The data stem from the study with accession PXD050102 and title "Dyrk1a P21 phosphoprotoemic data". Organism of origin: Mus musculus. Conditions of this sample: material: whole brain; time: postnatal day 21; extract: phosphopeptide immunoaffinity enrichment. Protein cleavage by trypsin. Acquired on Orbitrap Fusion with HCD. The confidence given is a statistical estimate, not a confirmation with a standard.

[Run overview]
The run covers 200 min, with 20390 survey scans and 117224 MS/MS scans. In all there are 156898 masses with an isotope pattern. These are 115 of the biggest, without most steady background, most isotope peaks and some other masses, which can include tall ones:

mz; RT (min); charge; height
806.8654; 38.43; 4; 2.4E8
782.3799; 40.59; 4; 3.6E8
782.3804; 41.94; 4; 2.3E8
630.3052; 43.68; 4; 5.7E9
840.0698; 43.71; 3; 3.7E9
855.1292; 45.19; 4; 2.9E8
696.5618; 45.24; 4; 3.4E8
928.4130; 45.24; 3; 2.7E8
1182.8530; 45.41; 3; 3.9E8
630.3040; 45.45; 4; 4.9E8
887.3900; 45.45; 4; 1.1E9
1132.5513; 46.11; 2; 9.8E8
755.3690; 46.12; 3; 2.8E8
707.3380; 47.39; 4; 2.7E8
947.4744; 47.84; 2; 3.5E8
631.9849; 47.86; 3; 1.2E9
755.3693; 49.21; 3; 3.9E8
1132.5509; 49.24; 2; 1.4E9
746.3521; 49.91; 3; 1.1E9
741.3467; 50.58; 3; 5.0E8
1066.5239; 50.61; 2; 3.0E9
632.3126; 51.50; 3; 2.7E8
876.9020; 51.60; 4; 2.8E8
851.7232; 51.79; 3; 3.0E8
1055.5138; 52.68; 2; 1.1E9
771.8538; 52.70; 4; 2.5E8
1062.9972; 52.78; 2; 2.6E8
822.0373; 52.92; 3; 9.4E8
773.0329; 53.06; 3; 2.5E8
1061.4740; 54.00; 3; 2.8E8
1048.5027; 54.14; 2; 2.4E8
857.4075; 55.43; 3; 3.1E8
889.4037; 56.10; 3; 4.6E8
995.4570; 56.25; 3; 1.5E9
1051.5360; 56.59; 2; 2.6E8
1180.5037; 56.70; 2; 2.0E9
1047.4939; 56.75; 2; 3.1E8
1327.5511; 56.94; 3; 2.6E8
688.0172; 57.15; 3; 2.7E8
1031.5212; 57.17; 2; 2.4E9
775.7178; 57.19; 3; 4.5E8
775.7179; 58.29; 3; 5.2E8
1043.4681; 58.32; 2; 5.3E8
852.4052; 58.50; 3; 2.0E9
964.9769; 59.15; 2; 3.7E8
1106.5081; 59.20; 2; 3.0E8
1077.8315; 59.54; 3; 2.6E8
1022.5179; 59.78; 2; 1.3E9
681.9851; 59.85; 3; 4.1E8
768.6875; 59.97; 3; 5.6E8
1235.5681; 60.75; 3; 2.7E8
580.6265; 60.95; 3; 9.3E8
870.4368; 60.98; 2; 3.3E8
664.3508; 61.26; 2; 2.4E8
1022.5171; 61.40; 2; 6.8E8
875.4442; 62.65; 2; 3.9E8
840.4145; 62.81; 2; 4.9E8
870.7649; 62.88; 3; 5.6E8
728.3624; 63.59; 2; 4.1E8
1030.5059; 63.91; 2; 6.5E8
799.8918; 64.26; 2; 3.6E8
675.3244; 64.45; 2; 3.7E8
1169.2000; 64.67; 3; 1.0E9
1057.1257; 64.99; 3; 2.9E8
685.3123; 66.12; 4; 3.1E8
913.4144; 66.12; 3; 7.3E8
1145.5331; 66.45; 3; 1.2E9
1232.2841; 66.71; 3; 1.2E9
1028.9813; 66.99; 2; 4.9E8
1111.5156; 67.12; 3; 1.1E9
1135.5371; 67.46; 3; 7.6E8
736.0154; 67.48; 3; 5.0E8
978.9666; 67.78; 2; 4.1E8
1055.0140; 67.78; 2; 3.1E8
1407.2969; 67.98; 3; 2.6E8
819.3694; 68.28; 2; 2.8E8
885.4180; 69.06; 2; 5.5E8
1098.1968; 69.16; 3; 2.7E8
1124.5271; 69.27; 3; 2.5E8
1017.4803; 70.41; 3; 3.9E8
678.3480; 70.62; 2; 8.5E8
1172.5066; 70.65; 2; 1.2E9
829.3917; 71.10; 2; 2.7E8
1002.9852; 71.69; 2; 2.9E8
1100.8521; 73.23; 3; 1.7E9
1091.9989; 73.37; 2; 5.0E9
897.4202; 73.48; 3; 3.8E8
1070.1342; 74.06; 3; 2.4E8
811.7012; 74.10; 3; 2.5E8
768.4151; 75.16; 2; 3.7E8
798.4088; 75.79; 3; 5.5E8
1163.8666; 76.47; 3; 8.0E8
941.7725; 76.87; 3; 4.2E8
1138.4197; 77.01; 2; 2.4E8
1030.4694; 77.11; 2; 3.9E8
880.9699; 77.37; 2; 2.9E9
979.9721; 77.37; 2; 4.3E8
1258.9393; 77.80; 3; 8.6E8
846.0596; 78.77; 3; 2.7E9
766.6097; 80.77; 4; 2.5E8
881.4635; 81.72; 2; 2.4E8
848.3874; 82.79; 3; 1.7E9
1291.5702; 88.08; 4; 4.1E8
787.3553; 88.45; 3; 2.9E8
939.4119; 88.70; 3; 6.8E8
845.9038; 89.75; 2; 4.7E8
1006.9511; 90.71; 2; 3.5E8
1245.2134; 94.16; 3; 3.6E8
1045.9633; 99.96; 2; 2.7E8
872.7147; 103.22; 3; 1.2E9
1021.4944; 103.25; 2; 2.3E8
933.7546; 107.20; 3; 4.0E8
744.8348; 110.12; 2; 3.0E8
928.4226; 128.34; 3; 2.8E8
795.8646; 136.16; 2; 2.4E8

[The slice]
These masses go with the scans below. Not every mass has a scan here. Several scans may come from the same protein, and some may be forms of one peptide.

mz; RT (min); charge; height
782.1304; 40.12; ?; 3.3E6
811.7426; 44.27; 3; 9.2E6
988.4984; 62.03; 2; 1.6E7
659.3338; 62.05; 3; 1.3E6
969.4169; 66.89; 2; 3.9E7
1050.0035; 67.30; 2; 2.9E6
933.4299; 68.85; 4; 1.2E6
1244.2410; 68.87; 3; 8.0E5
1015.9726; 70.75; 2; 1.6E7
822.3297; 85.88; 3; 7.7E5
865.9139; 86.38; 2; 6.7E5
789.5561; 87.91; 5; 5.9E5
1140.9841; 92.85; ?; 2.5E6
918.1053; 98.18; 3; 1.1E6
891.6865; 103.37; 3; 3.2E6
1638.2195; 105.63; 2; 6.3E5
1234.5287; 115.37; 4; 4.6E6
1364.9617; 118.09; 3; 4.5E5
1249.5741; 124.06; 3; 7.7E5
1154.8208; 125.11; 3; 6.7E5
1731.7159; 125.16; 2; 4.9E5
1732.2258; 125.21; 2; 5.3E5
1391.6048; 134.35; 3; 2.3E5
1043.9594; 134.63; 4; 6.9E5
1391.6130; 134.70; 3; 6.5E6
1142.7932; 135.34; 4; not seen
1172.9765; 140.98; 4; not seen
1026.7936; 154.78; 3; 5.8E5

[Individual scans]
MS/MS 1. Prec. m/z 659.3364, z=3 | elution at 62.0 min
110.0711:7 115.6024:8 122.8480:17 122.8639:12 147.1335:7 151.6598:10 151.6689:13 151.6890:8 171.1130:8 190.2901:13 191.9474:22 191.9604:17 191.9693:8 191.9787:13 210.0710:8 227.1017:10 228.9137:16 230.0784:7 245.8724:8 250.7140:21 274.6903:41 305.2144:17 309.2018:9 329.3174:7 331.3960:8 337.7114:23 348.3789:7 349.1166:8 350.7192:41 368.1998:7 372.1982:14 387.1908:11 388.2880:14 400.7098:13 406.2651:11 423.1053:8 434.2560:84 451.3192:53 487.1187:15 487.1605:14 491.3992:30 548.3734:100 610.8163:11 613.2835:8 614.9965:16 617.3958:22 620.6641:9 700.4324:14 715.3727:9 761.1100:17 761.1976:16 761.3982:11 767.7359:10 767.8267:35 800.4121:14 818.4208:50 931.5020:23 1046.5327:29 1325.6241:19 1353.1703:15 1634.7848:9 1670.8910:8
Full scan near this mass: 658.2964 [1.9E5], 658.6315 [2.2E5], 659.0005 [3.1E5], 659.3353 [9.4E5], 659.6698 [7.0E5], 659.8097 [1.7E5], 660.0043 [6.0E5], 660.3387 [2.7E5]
Interpretation: (+304.21)-EPETGLDNTS(+79.97)PK(+304.21)
Posterior probability: 0.99
Other contenders: -
Peaks accounted for: 171.1130 (GL internal) | 227.1017 (PE internal) | 230.0784 (DN internal) | 274.6903 (y2++) | 305.2144 (intact tag) | 309.2018 (y3-H3PO4++) | 406.2651 (a1) | 434.2560 (b1) | 451.3192 (y1) | 548.3734 (y2) | 613.2835 (PETGLD internal) | 617.3958 (y3-H3PO4) | 715.3727 (y3) | 761.3982 (b4) | 800.4121 (b5-H2O) | 818.4208 (b5) | 931.5020 (b6) | 1046.5327 (b7)

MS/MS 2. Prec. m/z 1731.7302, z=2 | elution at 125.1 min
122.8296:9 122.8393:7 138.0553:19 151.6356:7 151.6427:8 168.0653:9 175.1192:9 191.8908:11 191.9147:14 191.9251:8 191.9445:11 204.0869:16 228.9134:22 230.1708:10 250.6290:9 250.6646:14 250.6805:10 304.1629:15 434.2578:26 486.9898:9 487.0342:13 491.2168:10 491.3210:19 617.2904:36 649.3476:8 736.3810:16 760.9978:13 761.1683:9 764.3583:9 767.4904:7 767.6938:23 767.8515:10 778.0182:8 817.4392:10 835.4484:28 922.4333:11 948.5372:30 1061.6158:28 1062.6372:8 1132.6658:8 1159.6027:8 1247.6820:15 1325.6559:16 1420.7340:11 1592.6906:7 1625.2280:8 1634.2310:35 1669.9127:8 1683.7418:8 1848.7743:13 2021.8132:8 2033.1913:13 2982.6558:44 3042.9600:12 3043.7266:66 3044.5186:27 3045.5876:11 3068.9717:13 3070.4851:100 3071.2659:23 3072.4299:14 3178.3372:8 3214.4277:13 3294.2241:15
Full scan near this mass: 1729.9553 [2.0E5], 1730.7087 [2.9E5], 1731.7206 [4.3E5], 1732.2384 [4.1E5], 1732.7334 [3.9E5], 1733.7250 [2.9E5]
Interpretation: (+304.21)-ESQSVLIADGDGS(+79.97)EVS(+79.97)DEEEASFPSEER
Posterior probability: 0.85
Other contenders: (+304.21)-ESQSVLIADGDGS(+79.97)EVSDEEEAS(+79.97)FPSEER - 0.10
Localization is not certain.
Fragments explained for the leading candidate: 175.1192 (y1) | 304.1629 (y2) | 434.2578 (b1) | 617.2904 (y5) | 649.3476 (b3) | 736.3810 (b4) | 764.3583 (y6) | 817.4392 (b5-H2O) | 835.4484 (b5) | 922.4333 (y8) | 948.5372 (b6) | 1061.6158 (b7) | 1132.6658 (b8) | 1247.6820 (b9)

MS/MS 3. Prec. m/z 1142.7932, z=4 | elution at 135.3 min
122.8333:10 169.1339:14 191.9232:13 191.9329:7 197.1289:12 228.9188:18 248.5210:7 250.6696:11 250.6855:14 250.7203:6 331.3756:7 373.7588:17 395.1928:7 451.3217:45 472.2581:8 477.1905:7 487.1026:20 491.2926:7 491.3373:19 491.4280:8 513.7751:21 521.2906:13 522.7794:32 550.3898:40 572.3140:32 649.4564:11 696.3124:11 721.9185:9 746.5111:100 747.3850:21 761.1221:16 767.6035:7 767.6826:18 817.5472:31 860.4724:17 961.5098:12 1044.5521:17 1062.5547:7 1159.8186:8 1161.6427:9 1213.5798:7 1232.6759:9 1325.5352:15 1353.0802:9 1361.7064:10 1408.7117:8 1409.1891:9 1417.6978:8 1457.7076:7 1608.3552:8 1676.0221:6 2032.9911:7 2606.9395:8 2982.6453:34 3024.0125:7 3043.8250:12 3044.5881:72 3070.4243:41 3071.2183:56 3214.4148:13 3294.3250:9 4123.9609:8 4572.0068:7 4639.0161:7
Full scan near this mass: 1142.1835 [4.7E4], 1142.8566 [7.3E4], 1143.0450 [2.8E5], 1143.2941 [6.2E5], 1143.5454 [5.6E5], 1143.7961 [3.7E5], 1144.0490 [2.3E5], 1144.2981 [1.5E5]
Interpretation: (+304.21)-SEPELTTVAEVDESNGEEK(+304.21)S(+79.97)EPVS(+79.97)ET(+79.97)EAPVVK(+304.21)
Posterior probability: 0.25
Other contenders: (+304.21)-SEPELTTVAEVDES(+79.97)NGEEK(+304.21)SEPVS(+79.97)ET(+79.97)EAPVVK(+304.21) - 0.20; (+304.21)-SEPELTTVAEVDES(+79.97)NGEEK(+304.21)S(+79.97)EPVS(+79.97)ETEAPVVK(+304.21) - 0.20; (+304.21)-SEPELTTVAEVDES(+79.97)NGEEK(+304.21)S(+79.97)EPVSET(+79.97)EAPVVK(+304.21) - 0.15
Localization is not certain.
Fragments explained for the leading candidate: 373.7588 (y4++) | 451.3217 (y1) | 521.2906 (b2) | 550.3898 (y2) | 649.4564 (y3) | 746.5111 (y4) | 747.3850 (b4) | 817.5472 (y5) | 860.4724 (b5) | 961.5098 (b6) | 1044.5521 (b7-H2O) | 1062.5547 (b7) | 1161.6427 (b8) | 1232.6759 (b9) | 1361.7064 (b10)

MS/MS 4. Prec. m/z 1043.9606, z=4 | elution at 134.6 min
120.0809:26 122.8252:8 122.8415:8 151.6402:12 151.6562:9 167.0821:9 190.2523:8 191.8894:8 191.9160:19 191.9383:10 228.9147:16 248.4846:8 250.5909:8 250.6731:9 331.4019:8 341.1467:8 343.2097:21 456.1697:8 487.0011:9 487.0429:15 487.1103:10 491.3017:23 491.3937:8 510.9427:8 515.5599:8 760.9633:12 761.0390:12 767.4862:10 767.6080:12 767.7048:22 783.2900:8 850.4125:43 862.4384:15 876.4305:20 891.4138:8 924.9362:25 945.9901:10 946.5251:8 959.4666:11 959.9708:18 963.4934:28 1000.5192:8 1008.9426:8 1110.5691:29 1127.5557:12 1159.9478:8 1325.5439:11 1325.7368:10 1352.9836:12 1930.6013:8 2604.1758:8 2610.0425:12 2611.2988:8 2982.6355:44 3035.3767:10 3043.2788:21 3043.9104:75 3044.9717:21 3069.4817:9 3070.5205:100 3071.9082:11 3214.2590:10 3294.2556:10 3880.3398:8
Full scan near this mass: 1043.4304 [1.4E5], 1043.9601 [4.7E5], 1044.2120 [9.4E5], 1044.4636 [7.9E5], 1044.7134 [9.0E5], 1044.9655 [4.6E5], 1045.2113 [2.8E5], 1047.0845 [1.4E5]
Interpretation: (+304.21)-DSLDDLFPNEDEQS(+79.97)PAPS(+79.97)PGGGDVAAQHGGYEIPAR
Posterior probability: 0.60
Other contenders: -
Peaks accounted for: 120.0809 (Imm-F) | 341.1467 (PNE internal) | 343.2097 (y3) | 456.1697 (PNED internal) | 850.4125 (b5) | 862.4384 (y8) | 876.4305 (y18++) | 959.4666 (y20-H3PO4++) | 959.9708 (y20-H3PO4++ M+1) | 963.4934 (b6) | 1110.5691 (b7) | 1127.5557 (y10)

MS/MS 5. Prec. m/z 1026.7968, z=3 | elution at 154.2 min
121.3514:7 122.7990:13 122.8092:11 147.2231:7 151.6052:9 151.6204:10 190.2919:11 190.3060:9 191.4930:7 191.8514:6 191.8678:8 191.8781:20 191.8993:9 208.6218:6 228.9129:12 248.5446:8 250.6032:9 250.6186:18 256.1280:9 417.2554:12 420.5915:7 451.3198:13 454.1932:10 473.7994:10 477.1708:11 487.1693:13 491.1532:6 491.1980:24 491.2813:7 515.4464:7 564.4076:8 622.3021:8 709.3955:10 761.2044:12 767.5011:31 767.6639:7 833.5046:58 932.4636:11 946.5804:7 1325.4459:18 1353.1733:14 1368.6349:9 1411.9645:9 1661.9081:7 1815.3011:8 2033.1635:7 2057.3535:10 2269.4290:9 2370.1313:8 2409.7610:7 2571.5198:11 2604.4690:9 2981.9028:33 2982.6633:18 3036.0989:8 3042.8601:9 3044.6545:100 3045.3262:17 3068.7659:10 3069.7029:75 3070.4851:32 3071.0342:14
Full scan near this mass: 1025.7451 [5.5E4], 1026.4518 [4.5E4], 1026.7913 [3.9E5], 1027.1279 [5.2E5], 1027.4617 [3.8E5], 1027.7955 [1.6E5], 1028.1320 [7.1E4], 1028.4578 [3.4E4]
Interpretation: (+304.21)-SDDGLS(+79.97)AAS(+79.97)S(+79.97)PEPGTSELPGDLK(+304.21)
Posterior probability: 0.80
Other contenders: -
Peaks accounted for: 417.2554 (y5++) | 451.3198 (y1) | 473.7994 (y6++) | 564.4076 (y2) | 622.3021 (b3) | 709.3955 (y11++) | 833.5046 (y5) | 932.4636 (b7-H3PO4) | 946.5804 (y6)

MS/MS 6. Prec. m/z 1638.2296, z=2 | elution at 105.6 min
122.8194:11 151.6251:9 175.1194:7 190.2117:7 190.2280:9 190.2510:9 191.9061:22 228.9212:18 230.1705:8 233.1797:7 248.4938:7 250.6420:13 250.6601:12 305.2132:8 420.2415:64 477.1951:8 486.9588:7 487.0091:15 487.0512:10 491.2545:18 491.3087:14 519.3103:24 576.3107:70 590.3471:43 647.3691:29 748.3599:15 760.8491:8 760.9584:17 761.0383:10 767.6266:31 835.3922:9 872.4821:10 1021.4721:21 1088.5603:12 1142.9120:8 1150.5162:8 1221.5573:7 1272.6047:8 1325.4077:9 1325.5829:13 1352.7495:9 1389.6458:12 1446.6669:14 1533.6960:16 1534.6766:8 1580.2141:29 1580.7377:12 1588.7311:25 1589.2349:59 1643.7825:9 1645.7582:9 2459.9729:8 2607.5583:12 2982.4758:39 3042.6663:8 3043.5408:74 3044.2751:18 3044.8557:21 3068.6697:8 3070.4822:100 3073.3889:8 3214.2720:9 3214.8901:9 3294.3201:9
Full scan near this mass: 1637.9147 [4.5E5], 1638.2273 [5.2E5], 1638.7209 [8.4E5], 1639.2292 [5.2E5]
Interpretation: (+304.21)-DVAGPQSES(+79.97)DLEESGPAAEWSGDGSGSLR picked at isotope +1
Posterior probability: 0.90
Other contenders: (+304.21)-DVAGPQS(+79.97)ESDLEESGPAAEWSGDGSGSLR picked at isotope +1 - 0.05
Localization is not certain.
Fragments explained for the leading candidate: 175.1194 (y1) | 305.2132 (intact tag) | 420.2415 (b1) | 519.3103 (b2) | 576.3107 (y6) | 590.3471 (b3) | 647.3691 (b4) | 748.3599 (y8) | 835.3922 (y9) | 872.4821 (b6) | 1021.4721 (y10) | 1088.5603 (b8) | 1150.5162 (y11) | 1221.5573 (y12) | 1272.6047 (b10-H3PO4) | 1389.6458 (y14) | 1446.6669 (y15) | 1533.6960 (y16) | 1588.7311 (precursor-H3PO4++) | 1589.2349 (precursor-H3PO4++ M+1) | 1643.7825 (b13-H3PO4)

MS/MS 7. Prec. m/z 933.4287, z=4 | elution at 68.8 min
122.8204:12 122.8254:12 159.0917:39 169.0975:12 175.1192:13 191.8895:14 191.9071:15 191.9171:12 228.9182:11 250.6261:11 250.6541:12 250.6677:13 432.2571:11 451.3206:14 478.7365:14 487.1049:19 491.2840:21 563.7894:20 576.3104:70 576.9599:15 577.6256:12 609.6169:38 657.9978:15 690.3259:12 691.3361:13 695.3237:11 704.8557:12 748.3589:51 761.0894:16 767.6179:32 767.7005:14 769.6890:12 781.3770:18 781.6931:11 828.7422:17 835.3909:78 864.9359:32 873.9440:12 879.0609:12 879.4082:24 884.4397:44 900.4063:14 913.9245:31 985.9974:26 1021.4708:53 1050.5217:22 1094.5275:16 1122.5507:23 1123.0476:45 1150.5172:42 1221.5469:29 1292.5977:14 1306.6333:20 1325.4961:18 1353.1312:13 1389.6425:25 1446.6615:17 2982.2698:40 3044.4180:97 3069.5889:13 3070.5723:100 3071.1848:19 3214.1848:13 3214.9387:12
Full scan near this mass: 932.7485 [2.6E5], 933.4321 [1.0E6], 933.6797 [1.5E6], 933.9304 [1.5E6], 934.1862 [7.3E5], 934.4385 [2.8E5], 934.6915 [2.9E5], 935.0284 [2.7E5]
Interpretation: (+304.21)-RGS(+79.97)RDVAGPQSESDLEESGPAAEWSGDGSGSLR
Posterior probability: 0.99
Other contenders: -
Peaks accounted for: 159.0917 (Imm-W) | 169.0975 (PA internal) | 175.1192 (y1) | 250.6677 (b2-H2O++) | 432.2571 (y4) | 478.7365 (b5++) | 563.7894 (b7++) | 576.3104 (y6) | 609.6169 (b14+++) | 690.3259 (b16+++) | 691.3361 (y7) | 695.3237 (y14++) | 704.8557 (b10++) | 748.3589 (y8) | 835.3909 (y9) | 864.9359 (b14-H3PO4++) | 913.9245 (b14++) | 985.9974 (b16-H3PO4++) | 1021.4708 (y10) | 1050.5217 (b17-H3PO4++) | 1122.5507 (b19-H3PO4++) | 1123.0476 (b19-H3PO4++ M+1) | 1150.5172 (y11) | 1221.5469 (y12) | 1292.5977 (y13) | 1306.6333 (b23-H3PO4++) | 1389.6425 (y14) | 1446.6615 (y15)

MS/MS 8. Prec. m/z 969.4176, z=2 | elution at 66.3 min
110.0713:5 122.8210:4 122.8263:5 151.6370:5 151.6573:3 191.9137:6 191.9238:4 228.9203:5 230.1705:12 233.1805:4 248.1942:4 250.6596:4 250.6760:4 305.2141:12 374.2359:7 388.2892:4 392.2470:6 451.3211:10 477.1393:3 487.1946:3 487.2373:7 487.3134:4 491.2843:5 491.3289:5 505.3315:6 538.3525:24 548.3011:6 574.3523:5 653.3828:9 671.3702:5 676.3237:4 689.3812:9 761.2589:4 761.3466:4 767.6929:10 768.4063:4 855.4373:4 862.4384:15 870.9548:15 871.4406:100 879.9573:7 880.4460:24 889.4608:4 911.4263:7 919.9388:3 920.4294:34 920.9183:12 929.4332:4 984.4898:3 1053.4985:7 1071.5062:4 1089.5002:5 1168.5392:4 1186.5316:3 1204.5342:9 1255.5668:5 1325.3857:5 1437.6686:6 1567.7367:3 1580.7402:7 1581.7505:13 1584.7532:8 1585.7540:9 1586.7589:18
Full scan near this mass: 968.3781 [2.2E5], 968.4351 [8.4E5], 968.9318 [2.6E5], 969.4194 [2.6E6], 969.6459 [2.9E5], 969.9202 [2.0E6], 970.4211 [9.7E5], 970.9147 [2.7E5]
Interpretation: (+304.21)-SLS(+79.97)DS(+79.97)ESDDSK(+304.21)
Posterior probability: 0.90
Other contenders: -
Peaks accounted for: 305.2141 (intact tag) | 392.2470 (b1) | 451.3211 (y1) | 505.3315 (b2) | 538.3525 (y2) | 574.3523 (b3-H3PO4) | 653.3828 (y3) | 689.3812 (b4-H3PO4) | 768.4063 (y4) | 855.4373 (y5) | 920.4294 (precursor-H3PO4++) | 984.4898 (y6) | 1053.4985 (y7-H3PO4) | 1168.5392 (y8-H3PO4)

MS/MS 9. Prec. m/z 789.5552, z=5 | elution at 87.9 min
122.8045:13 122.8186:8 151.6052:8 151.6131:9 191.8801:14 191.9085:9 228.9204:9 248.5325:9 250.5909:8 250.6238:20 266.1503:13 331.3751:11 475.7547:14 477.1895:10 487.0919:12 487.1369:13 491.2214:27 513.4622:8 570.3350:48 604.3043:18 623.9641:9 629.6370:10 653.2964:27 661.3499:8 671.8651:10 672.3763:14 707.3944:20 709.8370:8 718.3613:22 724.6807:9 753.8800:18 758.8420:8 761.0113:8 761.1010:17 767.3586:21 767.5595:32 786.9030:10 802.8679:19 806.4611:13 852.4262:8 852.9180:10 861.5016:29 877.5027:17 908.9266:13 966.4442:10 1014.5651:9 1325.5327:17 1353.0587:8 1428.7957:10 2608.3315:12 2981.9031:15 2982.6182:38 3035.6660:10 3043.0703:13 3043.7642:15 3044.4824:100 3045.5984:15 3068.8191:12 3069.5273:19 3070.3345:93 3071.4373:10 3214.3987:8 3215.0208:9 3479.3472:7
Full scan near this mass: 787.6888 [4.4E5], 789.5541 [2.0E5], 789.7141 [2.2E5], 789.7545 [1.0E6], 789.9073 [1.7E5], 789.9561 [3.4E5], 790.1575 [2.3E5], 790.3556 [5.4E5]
Interpretation: (+304.21)-RGTFS(+79.97)DQELDAQS(+79.97)LDDEDDSLQHAVHPALNR
Posterior probability: 0.70
Other contenders: (+304.21)-RGT(+79.97)FSDQELDAQS(+79.97)LDDEDDSLQHAVHPALNR - 0.20
Localization is not certain.
Fragments explained for the leading candidate: 475.7547 (b6-H3PO4++) | 570.3350 (y5) | 604.3043 (b8-H3PO4++) | 653.2964 (b8++) | 671.8651 (y12++) | 707.3944 (y6) | 709.8370 (b9++) | 718.3613 (b10-H3PO4++) | 753.8800 (b11-H3PO4++) | 758.8420 (b10-NH3++) | 767.3586 (b10++) | 786.9030 (y14++) | 802.8679 (b11++) | 806.4611 (y7) | 877.5027 (y8) | 908.9266 (y16++) | 966.4442 (y17++) | 1014.5651 (y9)

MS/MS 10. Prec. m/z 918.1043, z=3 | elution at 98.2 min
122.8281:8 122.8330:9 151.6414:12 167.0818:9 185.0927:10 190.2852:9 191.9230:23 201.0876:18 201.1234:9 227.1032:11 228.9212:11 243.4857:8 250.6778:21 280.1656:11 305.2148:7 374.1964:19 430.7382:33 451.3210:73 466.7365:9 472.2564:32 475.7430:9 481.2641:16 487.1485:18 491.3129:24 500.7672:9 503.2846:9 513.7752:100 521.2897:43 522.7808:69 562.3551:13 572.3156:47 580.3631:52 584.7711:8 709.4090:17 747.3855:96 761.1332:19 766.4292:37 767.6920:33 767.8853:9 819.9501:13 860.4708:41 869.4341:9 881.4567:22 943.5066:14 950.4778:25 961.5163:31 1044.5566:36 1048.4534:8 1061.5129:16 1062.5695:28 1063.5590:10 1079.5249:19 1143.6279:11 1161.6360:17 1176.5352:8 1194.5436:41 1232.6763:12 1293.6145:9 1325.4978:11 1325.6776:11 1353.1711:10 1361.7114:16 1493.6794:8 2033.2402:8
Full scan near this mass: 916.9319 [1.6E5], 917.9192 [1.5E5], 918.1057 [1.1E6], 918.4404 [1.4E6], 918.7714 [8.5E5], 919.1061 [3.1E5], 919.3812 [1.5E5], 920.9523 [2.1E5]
Interpretation: (+304.21)-SEPELTTVAEVDES(+79.97)N(+0.98)GEEK(+304.21)
Posterior probability: 0.90
Other contenders: -
Peaks accounted for: 201.0876 (AE internal) | 201.1234 (TV internal) | 227.1032 (EP internal) | 305.2148 (intact tag) | 451.3210 (y1) | 475.7430 (y6-H3PO4++) | 503.2846 (b2-H2O) | 521.2897 (b2) | 562.3551 (y2-H2O) | 580.3631 (y2) | 709.4090 (y3) | 747.3855 (b4) | 766.4292 (y4) | 860.4708 (b5) | 881.4567 (y5) | 943.5066 (b6-H2O) | 950.4778 (y6-H3PO4) | 961.5163 (b6) | 1044.5566 (b7-H2O) | 1048.4534 (y6) | 1062.5695 (b7) | 1079.5249 (y7-H3PO4) | 1143.6279 (b8-H2O) | 1161.6360 (b8) | 1194.5436 (y8-H3PO4) | 1232.6763 (b9) | 1293.6145 (y9-H3PO4) | 1361.7114 (b10)

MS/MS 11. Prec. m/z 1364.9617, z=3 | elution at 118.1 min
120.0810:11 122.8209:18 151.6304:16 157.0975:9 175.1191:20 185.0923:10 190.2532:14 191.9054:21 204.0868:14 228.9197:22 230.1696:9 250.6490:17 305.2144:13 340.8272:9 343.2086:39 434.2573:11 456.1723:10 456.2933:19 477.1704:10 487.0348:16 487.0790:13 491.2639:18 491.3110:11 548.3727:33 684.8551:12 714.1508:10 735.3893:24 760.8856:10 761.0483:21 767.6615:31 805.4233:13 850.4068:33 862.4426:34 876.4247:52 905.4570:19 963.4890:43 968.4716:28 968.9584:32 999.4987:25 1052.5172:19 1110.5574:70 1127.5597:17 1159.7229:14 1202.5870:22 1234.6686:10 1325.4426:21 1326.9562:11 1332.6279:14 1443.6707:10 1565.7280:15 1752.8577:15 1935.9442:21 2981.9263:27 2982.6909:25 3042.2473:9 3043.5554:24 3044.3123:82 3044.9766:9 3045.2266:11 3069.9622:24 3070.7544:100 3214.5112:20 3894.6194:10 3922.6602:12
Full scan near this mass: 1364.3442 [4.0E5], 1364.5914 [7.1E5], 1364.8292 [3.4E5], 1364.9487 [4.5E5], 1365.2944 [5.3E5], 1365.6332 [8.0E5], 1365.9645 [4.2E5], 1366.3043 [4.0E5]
Interpretation: (+304.21)-DSLDDLFPNEDEQS(+79.97)PAPSPGGGDVAAQHGGYEIPAR
Posterior probability: 0.90
Other contenders: -
Peaks accounted for: 120.0810 (Imm-F) | 175.1191 (y1) | 305.2144 (intact tag) | 343.2086 (y3) | 456.1723 (PNED internal) | 456.2933 (y4) | 684.8551 (y13++) | 735.3893 (b4) | 805.4233 (y7) | 850.4068 (b5) | 862.4426 (y8) | 876.4247 (y18++) | 963.4890 (b6) | 968.4716 (y20++) | 999.4987 (y9) | 1052.5172 (y22++) | 1110.5574 (b7) | 1127.5597 (y10) | 1565.7280 (b11) | 1935.9442 (y20)

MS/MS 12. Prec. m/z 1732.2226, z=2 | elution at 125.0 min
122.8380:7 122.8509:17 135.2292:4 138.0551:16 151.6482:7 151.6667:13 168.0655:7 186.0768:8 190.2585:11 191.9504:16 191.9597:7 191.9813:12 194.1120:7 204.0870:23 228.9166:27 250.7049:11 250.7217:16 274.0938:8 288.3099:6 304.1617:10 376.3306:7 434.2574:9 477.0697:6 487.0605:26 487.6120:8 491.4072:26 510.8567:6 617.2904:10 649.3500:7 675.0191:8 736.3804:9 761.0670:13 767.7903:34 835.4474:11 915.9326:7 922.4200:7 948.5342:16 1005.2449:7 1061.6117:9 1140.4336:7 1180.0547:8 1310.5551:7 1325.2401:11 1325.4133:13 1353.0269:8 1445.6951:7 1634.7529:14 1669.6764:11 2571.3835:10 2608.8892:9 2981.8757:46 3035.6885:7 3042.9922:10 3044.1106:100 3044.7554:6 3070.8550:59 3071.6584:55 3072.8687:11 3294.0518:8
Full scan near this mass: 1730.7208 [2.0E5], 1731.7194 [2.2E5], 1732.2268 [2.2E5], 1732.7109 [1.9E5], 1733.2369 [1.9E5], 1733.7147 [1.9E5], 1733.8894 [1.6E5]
Interpretation: (+304.21)-ESQSVLIADGDGS(+79.97)EVS(+79.97)DEEEASFPSEER picked at isotope +1
Posterior probability: 0.70
Other contenders: (+304.21)-ESQSVLIADGDGS(+79.97)EVSDEEEAS(+79.97)FPSEER picked at isotope +1 - 0.10; (+304.21)-ESQSVLIADGDGSEVS(+79.97)DEEEAS(+79.97)FPSEER picked at isotope +1 - 0.10
Localization is not certain.
Fragments explained for the leading candidate: 304.1617 (y2) | 434.2574 (b1) | 617.2904 (y5) | 649.3500 (b3) | 736.3804 (b4) | 835.4474 (b5) | 922.4200 (y8) | 948.5342 (b6) | 1061.6117 (b7)

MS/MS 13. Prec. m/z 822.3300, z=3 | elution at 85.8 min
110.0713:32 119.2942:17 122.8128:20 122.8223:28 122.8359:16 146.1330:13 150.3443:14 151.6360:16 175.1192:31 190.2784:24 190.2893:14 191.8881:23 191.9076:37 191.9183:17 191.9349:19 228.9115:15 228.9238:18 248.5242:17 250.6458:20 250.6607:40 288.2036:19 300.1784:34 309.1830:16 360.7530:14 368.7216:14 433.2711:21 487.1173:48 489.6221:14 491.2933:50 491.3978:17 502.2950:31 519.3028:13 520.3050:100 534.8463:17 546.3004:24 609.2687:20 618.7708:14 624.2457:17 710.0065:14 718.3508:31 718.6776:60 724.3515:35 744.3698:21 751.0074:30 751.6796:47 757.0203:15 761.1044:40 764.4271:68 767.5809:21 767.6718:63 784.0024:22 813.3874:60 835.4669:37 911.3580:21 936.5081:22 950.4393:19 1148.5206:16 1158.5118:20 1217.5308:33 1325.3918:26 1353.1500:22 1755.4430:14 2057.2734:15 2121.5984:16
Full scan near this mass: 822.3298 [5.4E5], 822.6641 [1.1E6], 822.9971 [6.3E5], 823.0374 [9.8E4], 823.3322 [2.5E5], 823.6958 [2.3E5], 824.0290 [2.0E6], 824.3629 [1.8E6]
Interpretation: (+304.21)-QSPFATSS(+79.97)EHS(+79.97)S(+79.97)ENGSLR
Posterior probability: 0.55
Other contenders: (+304.21)-QSPFATS(+79.97)SEHS(+79.97)S(+79.97)ENGSLR - 0.25
Localization is not certain.
Fragments explained for the leading candidate: 110.0713 (Imm-H) | 175.1192 (y1) | 288.2036 (y2) | 433.2711 (b1) | 502.2950 (b2-H2O) | 520.3050 (b2) | 546.3004 (y5) | 744.3698 (y7-H3PO4) | 764.4271 (b4) | 835.4669 (b5) | 911.3580 (y8-H3PO4) | 936.5081 (b6)

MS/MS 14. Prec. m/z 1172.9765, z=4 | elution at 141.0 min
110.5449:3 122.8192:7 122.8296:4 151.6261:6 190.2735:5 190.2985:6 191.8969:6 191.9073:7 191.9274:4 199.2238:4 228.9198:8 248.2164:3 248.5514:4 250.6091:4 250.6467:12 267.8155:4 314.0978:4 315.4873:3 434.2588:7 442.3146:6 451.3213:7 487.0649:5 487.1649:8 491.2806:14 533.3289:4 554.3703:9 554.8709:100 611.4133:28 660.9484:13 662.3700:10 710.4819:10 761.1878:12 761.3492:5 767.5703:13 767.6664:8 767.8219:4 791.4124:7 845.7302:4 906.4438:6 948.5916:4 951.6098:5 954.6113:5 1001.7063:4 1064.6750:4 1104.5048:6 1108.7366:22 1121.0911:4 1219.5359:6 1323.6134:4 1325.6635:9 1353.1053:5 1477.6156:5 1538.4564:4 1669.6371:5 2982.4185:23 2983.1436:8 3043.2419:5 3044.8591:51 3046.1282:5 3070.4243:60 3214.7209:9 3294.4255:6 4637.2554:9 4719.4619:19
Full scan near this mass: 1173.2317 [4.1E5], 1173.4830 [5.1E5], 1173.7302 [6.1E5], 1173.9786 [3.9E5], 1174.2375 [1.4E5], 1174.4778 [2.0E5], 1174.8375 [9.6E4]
Interpretation: no confident match

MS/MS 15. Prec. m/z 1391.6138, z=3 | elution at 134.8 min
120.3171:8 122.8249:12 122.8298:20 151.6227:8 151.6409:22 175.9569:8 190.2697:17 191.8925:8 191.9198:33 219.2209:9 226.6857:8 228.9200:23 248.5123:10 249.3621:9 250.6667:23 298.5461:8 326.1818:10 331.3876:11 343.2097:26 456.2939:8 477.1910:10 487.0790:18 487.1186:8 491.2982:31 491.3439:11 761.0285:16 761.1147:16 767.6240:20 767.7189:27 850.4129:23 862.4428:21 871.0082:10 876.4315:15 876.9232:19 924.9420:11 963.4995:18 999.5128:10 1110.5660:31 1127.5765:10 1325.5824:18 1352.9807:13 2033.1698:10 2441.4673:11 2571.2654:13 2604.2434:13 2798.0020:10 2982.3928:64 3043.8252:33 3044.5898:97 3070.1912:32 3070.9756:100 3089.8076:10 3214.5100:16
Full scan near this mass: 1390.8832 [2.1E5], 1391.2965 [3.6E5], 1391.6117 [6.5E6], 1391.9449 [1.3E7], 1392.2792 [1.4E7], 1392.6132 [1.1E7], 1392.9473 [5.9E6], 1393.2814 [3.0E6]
Relative to scan 11, this peptide measures about 79.96 Da heavier. The peaks in common include that scan's b5, b6, b7, y3, y4, y8 and y18++.
Interpretation: (+304.21)-DSLDDLFPNEDEQS(+79.97)PAPS(+79.97)PGGGDVAAQHGGYEIPAR
Posterior probability: 0.90
Other contenders: -
Peaks accounted for: 326.1818 (y3-NH3) | 343.2097 (y3) | 456.2939 (y4) | 850.4129 (b5) | 862.4428 (y8) | 876.4315 (y18++) | 963.4995 (b6) | 1110.5660 (b7)

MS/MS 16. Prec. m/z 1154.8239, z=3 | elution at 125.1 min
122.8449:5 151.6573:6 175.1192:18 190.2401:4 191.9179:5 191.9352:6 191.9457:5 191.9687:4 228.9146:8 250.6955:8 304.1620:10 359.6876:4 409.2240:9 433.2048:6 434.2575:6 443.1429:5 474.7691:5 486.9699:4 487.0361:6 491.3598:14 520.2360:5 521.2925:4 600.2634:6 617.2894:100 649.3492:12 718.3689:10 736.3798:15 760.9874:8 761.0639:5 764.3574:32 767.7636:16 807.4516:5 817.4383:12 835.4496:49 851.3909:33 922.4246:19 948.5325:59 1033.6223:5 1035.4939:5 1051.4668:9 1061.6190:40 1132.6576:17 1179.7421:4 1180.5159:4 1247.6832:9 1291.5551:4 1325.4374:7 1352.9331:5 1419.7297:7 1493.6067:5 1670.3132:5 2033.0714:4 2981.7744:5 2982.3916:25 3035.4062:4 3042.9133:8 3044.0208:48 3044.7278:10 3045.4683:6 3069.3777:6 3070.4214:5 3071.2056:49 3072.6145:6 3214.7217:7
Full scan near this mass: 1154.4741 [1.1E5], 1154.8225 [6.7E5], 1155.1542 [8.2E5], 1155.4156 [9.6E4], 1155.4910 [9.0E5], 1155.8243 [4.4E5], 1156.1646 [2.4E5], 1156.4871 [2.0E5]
The same neutral mass as scan 2, in a different charge state and at about the same time. Shared peaks include that scan's b7, b8, b9, y1, y2, y5, y6 and y8.
Interpretation: (+304.21)-ESQSVLIADGDGS(+79.97)EVS(+79.97)DEEEASFPSEER
Posterior probability: 0.99
Other contenders: -
Peaks accounted for: 175.1192 (y1) | 304.1620 (y2) | 433.2048 (y3) | 434.2575 (b1) | 520.2360 (y4) | 521.2925 (b2) | 600.2634 (y5-NH3) | 617.2894 (y5) | 649.3492 (b3) | 718.3689 (b4-H2O) | 736.3798 (b4) | 764.3574 (y6) | 807.4516 (a5) | 817.4383 (b5-H2O) | 835.4496 (b5) | 851.3909 (y7) | 922.4246 (y8) | 948.5325 (b6) | 1033.6223 (a7) | 1051.4668 (y9) | 1061.6190 (b7) | 1132.6576 (b8) | 1180.5159 (y10) | 1247.6832 (b9) | 1291.5551 (y11-H2O) | 1419.7297 (b11) | 1493.6067 (y13-H3PO4)

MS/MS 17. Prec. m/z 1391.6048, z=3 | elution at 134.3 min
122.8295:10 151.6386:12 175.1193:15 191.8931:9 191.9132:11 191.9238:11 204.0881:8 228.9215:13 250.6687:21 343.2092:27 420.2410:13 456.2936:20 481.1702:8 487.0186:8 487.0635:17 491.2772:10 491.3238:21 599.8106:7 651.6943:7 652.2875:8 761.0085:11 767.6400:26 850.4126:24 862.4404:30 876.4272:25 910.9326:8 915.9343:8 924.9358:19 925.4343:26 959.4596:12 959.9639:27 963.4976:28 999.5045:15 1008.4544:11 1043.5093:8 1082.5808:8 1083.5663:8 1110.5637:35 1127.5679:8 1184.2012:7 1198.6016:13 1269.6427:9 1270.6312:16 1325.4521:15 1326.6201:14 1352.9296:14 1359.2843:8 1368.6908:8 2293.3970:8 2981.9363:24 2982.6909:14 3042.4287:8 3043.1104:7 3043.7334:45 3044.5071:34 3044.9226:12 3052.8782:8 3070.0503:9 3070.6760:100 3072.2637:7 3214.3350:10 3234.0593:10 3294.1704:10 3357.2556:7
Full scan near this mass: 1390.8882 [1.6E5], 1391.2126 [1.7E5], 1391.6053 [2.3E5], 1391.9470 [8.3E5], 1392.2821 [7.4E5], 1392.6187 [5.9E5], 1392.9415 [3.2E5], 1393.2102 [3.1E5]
The same precursor as scan 15 and at about the same time. The peaks in common include scan 15's b5, b6, b7, y3, y4, y8 and y18++.
Interpretation: (+304.21)-DSLDDLFPNEDEQS(+79.97)PAPS(+79.97)PGGGDVAAQHGGYEIPAR
Posterior probability: 0.90
Other contenders: -
Peaks accounted for: 175.1193 (y1) | 343.2092 (y3) | 420.2410 (b1) | 456.2936 (y4) | 599.8106 (y11++) | 850.4126 (b5) | 862.4404 (y8) | 876.4272 (y18++) | 910.9326 (y19-H3PO4++) | 959.4596 (y20-H3PO4++) | 963.4976 (b6) | 999.5045 (y9) | 1008.4544 (y20++) | 1043.5093 (y22-H3PO4++) | 1110.5637 (b7) | 1127.5679 (y10) | 1198.6016 (y11) | 1269.6427 (y12) | 1368.6908 (y13)

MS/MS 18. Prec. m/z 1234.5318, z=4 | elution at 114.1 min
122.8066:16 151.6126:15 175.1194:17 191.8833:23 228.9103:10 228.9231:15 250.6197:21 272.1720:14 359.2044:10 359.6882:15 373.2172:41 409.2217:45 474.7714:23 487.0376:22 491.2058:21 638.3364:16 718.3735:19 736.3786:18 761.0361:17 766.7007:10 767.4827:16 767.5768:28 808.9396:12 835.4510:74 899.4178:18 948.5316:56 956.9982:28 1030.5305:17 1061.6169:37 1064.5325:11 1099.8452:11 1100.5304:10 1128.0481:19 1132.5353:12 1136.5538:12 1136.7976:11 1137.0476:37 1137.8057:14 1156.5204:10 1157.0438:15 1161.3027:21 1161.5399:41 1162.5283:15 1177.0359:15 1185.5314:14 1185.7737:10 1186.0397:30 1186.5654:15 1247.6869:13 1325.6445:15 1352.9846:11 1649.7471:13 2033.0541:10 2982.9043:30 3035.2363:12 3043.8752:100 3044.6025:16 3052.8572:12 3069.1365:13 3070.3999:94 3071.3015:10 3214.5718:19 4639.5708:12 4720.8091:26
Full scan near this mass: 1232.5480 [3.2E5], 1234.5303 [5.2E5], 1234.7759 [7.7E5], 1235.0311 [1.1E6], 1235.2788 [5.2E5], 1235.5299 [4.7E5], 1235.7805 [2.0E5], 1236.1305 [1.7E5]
Relative to scan 16, the neutral mass is about 1472.65 Da heavier. The peaks in common include scan 16's b4, b5, b6, b7, b9 and y1.
Interpretation: (+304.21)-ESQSVLIADGDGS(+79.97)EVS(+79.97)DEEEAS(+79.97)FPS(+79.97)EERK(+304.21)PGAGEDTPR
Posterior probability: 0.70
Other contenders: -
Peaks accounted for: 175.1194 (y1) | 272.1720 (y2) | 373.2172 (y3) | 718.3735 (b4-H2O) | 736.3786 (b4) | 808.9396 (y12++) | 835.4510 (b5) | 899.4178 (y9) | 948.5316 (b6) | 1061.6169 (b7) | 1162.5283 (y17++) | 1247.6869 (b9)

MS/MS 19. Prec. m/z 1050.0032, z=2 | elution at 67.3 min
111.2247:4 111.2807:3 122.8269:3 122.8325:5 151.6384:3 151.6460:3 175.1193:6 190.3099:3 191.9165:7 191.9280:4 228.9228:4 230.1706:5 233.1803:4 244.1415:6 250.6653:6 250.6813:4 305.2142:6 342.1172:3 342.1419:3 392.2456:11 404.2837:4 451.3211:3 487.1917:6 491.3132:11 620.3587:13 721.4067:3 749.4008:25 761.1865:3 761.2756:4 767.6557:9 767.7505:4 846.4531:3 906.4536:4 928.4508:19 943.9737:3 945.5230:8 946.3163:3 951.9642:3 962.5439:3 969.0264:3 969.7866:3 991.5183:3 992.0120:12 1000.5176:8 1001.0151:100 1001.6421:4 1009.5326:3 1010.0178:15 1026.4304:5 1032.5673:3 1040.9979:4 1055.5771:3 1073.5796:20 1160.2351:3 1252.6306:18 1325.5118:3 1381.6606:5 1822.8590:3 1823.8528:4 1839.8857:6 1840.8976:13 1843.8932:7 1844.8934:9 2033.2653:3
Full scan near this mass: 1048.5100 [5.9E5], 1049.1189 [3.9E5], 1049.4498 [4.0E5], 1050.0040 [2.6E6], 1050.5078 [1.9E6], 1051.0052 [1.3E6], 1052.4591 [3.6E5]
Interpretation: (+304.21)-SVEEPVQPGGTGLSDS(+79.97)R
Posterior probability: 0.98
Other contenders: -
Peaks accounted for: 175.1193 (y1) | 244.1415 (y2-H3PO4) | 305.2142 (intact tag) | 342.1172 (y2) | 392.2456 (b1) | 491.3132 (b2) | 620.3587 (b3) | 721.4067 (a4) | 749.4008 (b4) | 846.4531 (b5) | 928.4508 (y10-H3PO4) | 945.5230 (b6) | 1001.0151 (precursor-H3PO4++) | 1026.4304 (y10) | 1040.9979 (precursor-H2O++) | 1055.5771 (b7-H2O) | 1073.5796 (b7) | 1252.6306 (y13-H3PO4) | 1381.6606 (y14-H3PO4)

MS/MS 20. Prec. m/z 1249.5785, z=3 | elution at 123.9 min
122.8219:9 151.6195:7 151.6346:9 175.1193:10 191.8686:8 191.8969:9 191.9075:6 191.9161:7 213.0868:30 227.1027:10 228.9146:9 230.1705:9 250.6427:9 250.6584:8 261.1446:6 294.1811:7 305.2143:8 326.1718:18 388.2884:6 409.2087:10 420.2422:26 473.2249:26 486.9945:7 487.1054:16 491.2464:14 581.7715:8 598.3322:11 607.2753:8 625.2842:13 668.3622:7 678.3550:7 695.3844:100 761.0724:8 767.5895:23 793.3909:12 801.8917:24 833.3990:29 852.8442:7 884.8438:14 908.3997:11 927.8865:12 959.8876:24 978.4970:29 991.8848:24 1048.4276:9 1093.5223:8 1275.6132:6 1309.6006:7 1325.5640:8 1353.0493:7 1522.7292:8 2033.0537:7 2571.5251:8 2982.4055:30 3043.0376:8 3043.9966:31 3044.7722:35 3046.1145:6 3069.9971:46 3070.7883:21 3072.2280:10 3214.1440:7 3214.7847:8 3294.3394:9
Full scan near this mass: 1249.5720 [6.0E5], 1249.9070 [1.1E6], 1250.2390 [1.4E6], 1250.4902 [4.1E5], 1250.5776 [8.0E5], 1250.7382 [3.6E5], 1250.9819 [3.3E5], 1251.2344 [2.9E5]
Interpretation: (+304.21)-DPDSNPYS(+79.97)LLDTSEPEPPVDSEPGEPPPASAR
Posterior probability: 0.85
Other contenders: -
Peaks accounted for: 175.1193 (y1) | 294.1811 (PPV internal) | 305.2143 (intact tag) | 409.2087 (PPVD internal) | 420.2422 (b1) | 598.3322 (y6) | 625.2842 (PPVDSE internal) | 678.3550 (y7-NH3) | 695.3844 (y7) | 801.8917 (y16++) | 833.3990 (b5) | 978.4970 (y10) | 1093.5223 (b7) | 1275.6132 (b9-H3PO4) | 1309.6006 (y13)

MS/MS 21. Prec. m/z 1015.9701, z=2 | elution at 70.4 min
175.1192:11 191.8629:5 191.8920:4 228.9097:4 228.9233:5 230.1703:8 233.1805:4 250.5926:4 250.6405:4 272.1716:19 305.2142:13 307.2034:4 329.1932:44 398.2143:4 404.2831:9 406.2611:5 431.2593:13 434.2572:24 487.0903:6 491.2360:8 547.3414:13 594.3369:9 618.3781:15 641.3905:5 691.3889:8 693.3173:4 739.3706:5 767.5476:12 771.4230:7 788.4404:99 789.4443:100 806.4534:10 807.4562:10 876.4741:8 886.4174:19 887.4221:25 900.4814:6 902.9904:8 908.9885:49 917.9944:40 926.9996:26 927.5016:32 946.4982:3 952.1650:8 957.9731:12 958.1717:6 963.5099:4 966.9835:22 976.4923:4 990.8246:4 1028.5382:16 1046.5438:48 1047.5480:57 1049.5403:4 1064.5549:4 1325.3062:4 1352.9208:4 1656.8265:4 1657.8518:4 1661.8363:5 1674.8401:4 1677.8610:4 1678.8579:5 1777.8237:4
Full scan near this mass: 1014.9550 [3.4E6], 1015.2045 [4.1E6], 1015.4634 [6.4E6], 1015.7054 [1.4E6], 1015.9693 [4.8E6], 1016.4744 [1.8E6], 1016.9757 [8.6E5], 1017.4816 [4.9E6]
Interpretation: (+304.21)-ELAGNSST(+79.97)PPPVS(+79.97)PGR picked at isotope +1
Posterior probability: 0.95
Other contenders: (+304.21)-ELAGNSS(+79.97)TPPPVS(+79.97)PGR picked at isotope +1 - 0.05
Localization is not certain.
Fragments explained for the leading candidate: 175.1192 (y1) | 305.2142 (intact tag) | 329.1932 (y3) | 398.2143 (y4-H3PO4) | 406.2611 (a1) | 434.2572 (b1) | 547.3414 (b2) | 594.3369 (y6-H3PO4) | 618.3781 (b3) | 691.3889 (y7-H3PO4) | 693.3173 (y14-H3PO4++) | 788.4404 (y8-H3PO4) | 789.4443 (b5) | 876.4741 (b6) | 886.4174 (y8) | 887.4221 (y8 M+1) | 963.5099 (b7) | 1046.5438 (b8-H3PO4) | 1047.5480 (b8-H3PO4 M+1)

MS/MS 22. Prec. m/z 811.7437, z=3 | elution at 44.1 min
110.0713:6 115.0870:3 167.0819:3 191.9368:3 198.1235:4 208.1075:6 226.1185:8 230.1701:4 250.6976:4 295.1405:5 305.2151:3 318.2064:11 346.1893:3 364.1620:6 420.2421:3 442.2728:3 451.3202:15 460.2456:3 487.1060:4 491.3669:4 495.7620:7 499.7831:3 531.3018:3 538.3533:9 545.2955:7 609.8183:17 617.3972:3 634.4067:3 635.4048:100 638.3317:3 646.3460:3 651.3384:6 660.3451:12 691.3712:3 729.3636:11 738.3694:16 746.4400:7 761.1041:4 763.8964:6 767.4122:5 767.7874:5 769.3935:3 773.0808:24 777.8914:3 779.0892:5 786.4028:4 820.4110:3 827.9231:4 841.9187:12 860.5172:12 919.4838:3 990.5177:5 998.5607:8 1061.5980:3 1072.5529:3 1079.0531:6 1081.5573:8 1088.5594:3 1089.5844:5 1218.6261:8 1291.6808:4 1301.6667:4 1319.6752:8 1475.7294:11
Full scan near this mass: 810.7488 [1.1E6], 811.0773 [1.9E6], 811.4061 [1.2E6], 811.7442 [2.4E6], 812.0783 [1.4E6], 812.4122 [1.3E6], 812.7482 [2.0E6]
Interpretation: (+304.21)-DRDEVAVETSS(+79.97)PQPSK(+304.21)
Posterior probability: 0.90
Other contenders: (+304.21)-DRDEVAVETS(+79.97)SPQPSK(+304.21) - 0.05
Localization is not certain.
Fragments explained for the leading candidate: 198.1235 (PQ-CO internal) | 226.1185 (PQ internal) | 305.2151 (intact tag) | 318.2064 (y3++) | 346.1893 (b3++) | 420.2421 (b1) | 451.3202 (y1) | 460.2456 (b5++) | 495.7620 (b6++) | 538.3533 (y2) | 545.2955 (b7++) | 609.8183 (b8++) | 617.3972 (y3-H2O) | 635.4048 (y3) | 651.3384 (b9-H2O++) | 660.3451 (b9++) | 691.3712 (b3) | 738.3694 (b11-H3PO4++) | 746.4400 (y4-NH3) | 779.0892 (precursor-H3PO4+++) | 820.4110 (b4) | 860.5172 (y5) | 919.4838 (b5) | 990.5177 (b6) | 1061.5980 (a7) | 1072.5529 (b7-NH3) | 1089.5844 (b7) | 1218.6261 (b8) | 1291.6808 (a9) | 1301.6667 (b9-H2O) | 1319.6752 (b9) | 1475.7294 (b11-H3PO4)

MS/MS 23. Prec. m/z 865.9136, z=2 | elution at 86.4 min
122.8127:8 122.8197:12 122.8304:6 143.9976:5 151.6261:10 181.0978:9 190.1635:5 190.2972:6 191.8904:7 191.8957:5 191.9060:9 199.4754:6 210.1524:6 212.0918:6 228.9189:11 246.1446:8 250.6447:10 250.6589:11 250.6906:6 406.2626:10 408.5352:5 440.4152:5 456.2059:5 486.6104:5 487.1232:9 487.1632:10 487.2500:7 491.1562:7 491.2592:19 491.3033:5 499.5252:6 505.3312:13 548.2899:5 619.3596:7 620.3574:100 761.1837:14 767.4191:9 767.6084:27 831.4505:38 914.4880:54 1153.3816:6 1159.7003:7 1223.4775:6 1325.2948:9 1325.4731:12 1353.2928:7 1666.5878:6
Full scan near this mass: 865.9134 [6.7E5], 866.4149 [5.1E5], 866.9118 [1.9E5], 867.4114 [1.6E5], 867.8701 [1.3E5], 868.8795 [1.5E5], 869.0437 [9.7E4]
Interpretation: (+304.21)-TVDPNT(+79.97)PTSSTNL
Posterior probability: 0.70
Other contenders: (+304.21)-TVDPNTPTS(+79.97)STNL - 0.10; (+304.21)-TVDPNTPTSS(+79.97)TNL - 0.05
Localization is not certain.
Fragments explained for the leading candidate: 246.1446 (y2) | 406.2626 (b1) | 505.3312 (b2) | 620.3574 (b3) | 831.4505 (b5) | 914.4880 (b6-H3PO4)

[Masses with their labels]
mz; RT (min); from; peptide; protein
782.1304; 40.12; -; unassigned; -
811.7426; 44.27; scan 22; (+304.21)-DRDEVAVETSS(+79.97)PQPSK(+304.21) (site uncertain); Ctif
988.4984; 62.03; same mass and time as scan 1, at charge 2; (+304.21)-EPETGLDNTS(+79.97)PK(+304.21); Gak
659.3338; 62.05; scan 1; (+304.21)-EPETGLDNTS(+79.97)PK(+304.21); Gak
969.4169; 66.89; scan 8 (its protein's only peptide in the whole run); (+304.21)-SLS(+79.97)DS(+79.97)ESDDSK(+304.21); Cbx3 (rests on one peptide)
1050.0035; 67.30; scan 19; (+304.21)-SVEEPVQPGGTGLSDS(+79.97)R; Klc2
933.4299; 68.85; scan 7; (+304.21)-RGS(+79.97)RDVAGPQSESDLEESGPAAEWSGDGSGSLR; Klc2
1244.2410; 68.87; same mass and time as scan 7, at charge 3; (+304.21)-RGS(+79.97)RDVAGPQSESDLEESGPAAEWSGDGSGSLR; Klc2
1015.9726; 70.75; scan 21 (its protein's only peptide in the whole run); (+304.21)-ELAGNSST(+79.97)PPPVS(+79.97)PGR picked at isotope +1 (site uncertain); Bcl11b (rests on one peptide)
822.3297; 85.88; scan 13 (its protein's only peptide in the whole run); (+304.21)-QSPFATSS(+79.97)EHS(+79.97)S(+79.97)ENGSLR (uncertain); Bcl11b, if the peptide is right (rests on one peptide)
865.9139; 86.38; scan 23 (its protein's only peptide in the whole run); (+304.21)-TVDPNT(+79.97)PTSSTNL (site uncertain); Cpt1c (rests on one peptide)
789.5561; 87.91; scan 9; (+304.21)-RGTFS(+79.97)DQELDAQS(+79.97)LDDEDDSLQHAVHPALNR (site uncertain); Slain2
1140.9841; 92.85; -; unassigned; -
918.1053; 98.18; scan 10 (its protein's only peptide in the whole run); (+304.21)-SEPELTTVAEVDES(+79.97)N(+0.98)GEEK(+304.21); Plekha5 (rests on one peptide)
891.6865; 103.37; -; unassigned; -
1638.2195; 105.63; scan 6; (+304.21)-DVAGPQSES(+79.97)DLEESGPAAEWSGDGSGSLR picked at isotope +1 (site uncertain); Klc2
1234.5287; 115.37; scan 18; (+304.21)-ESQSVLIADGDGS(+79.97)EVS(+79.97)DEEEAS(+79.97)FPS(+79.97)EERK(+304.21)PGAGEDTPR (uncertain); Gak, if the peptide is right
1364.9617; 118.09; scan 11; (+304.21)-DSLDDLFPNEDEQS(+79.97)PAPSPGGGDVAAQHGGYEIPAR; Klc2
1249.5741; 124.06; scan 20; (+304.21)-DPDSNPYS(+79.97)LLDTSEPEPPVDSEPGEPPPASAR; Fxr2
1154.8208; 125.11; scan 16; (+304.21)-ESQSVLIADGDGS(+79.97)EVS(+79.97)DEEEASFPSEER; Gak
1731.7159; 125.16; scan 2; (+304.21)-ESQSVLIADGDGS(+79.97)EVS(+79.97)DEEEASFPSEER (site uncertain); Gak
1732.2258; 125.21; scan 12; (+304.21)-ESQSVLIADGDGS(+79.97)EVS(+79.97)DEEEASFPSEER picked at isotope +1 (site uncertain); Gak
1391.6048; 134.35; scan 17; (+304.21)-DSLDDLFPNEDEQS(+79.97)PAPS(+79.97)PGGGDVAAQHGGYEIPAR; Klc2
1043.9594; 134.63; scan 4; (+304.21)-DSLDDLFPNEDEQS(+79.97)PAPS(+79.97)PGGGDVAAQHGGYEIPAR (uncertain); Klc2, if the peptide is right
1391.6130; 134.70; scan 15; (+304.21)-DSLDDLFPNEDEQS(+79.97)PAPS(+79.97)PGGGDVAAQHGGYEIPAR; Klc2
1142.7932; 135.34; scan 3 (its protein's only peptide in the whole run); (+304.21)-SEPELTTVAEVDESNGEEK(+304.21)S(+79.97)EPVS(+79.97)ET(+79.97)EAPVVK(+304.21) (only a guess); Plekha5, if the peptide is right (rests on one peptide)
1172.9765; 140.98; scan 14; unassigned; -
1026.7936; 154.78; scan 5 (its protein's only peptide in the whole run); (+304.21)-SDDGLS(+79.97)AAS(+79.97)S(+79.97)PEPGTSELPGDLK(+304.21) (uncertain); Bcl11b, if the peptide is right (rests on one peptide)

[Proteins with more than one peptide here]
- Scans 1, 2, 12 and 16: 2 peptides of Cyclin-G-associated kinase (Gak, Q99KY4). These scans cover residues 800-839 of its 1305 residues. Scan 18 may belong here too.
- Scans 6, 7, 11, 15, 17 and 19: 4 peptides of Kinesin light chain (Klc2, Q91YS4). These scans cover residues 162-197, 506-538 and 586-602 of its 619 residues. Scan 4 may belong here too.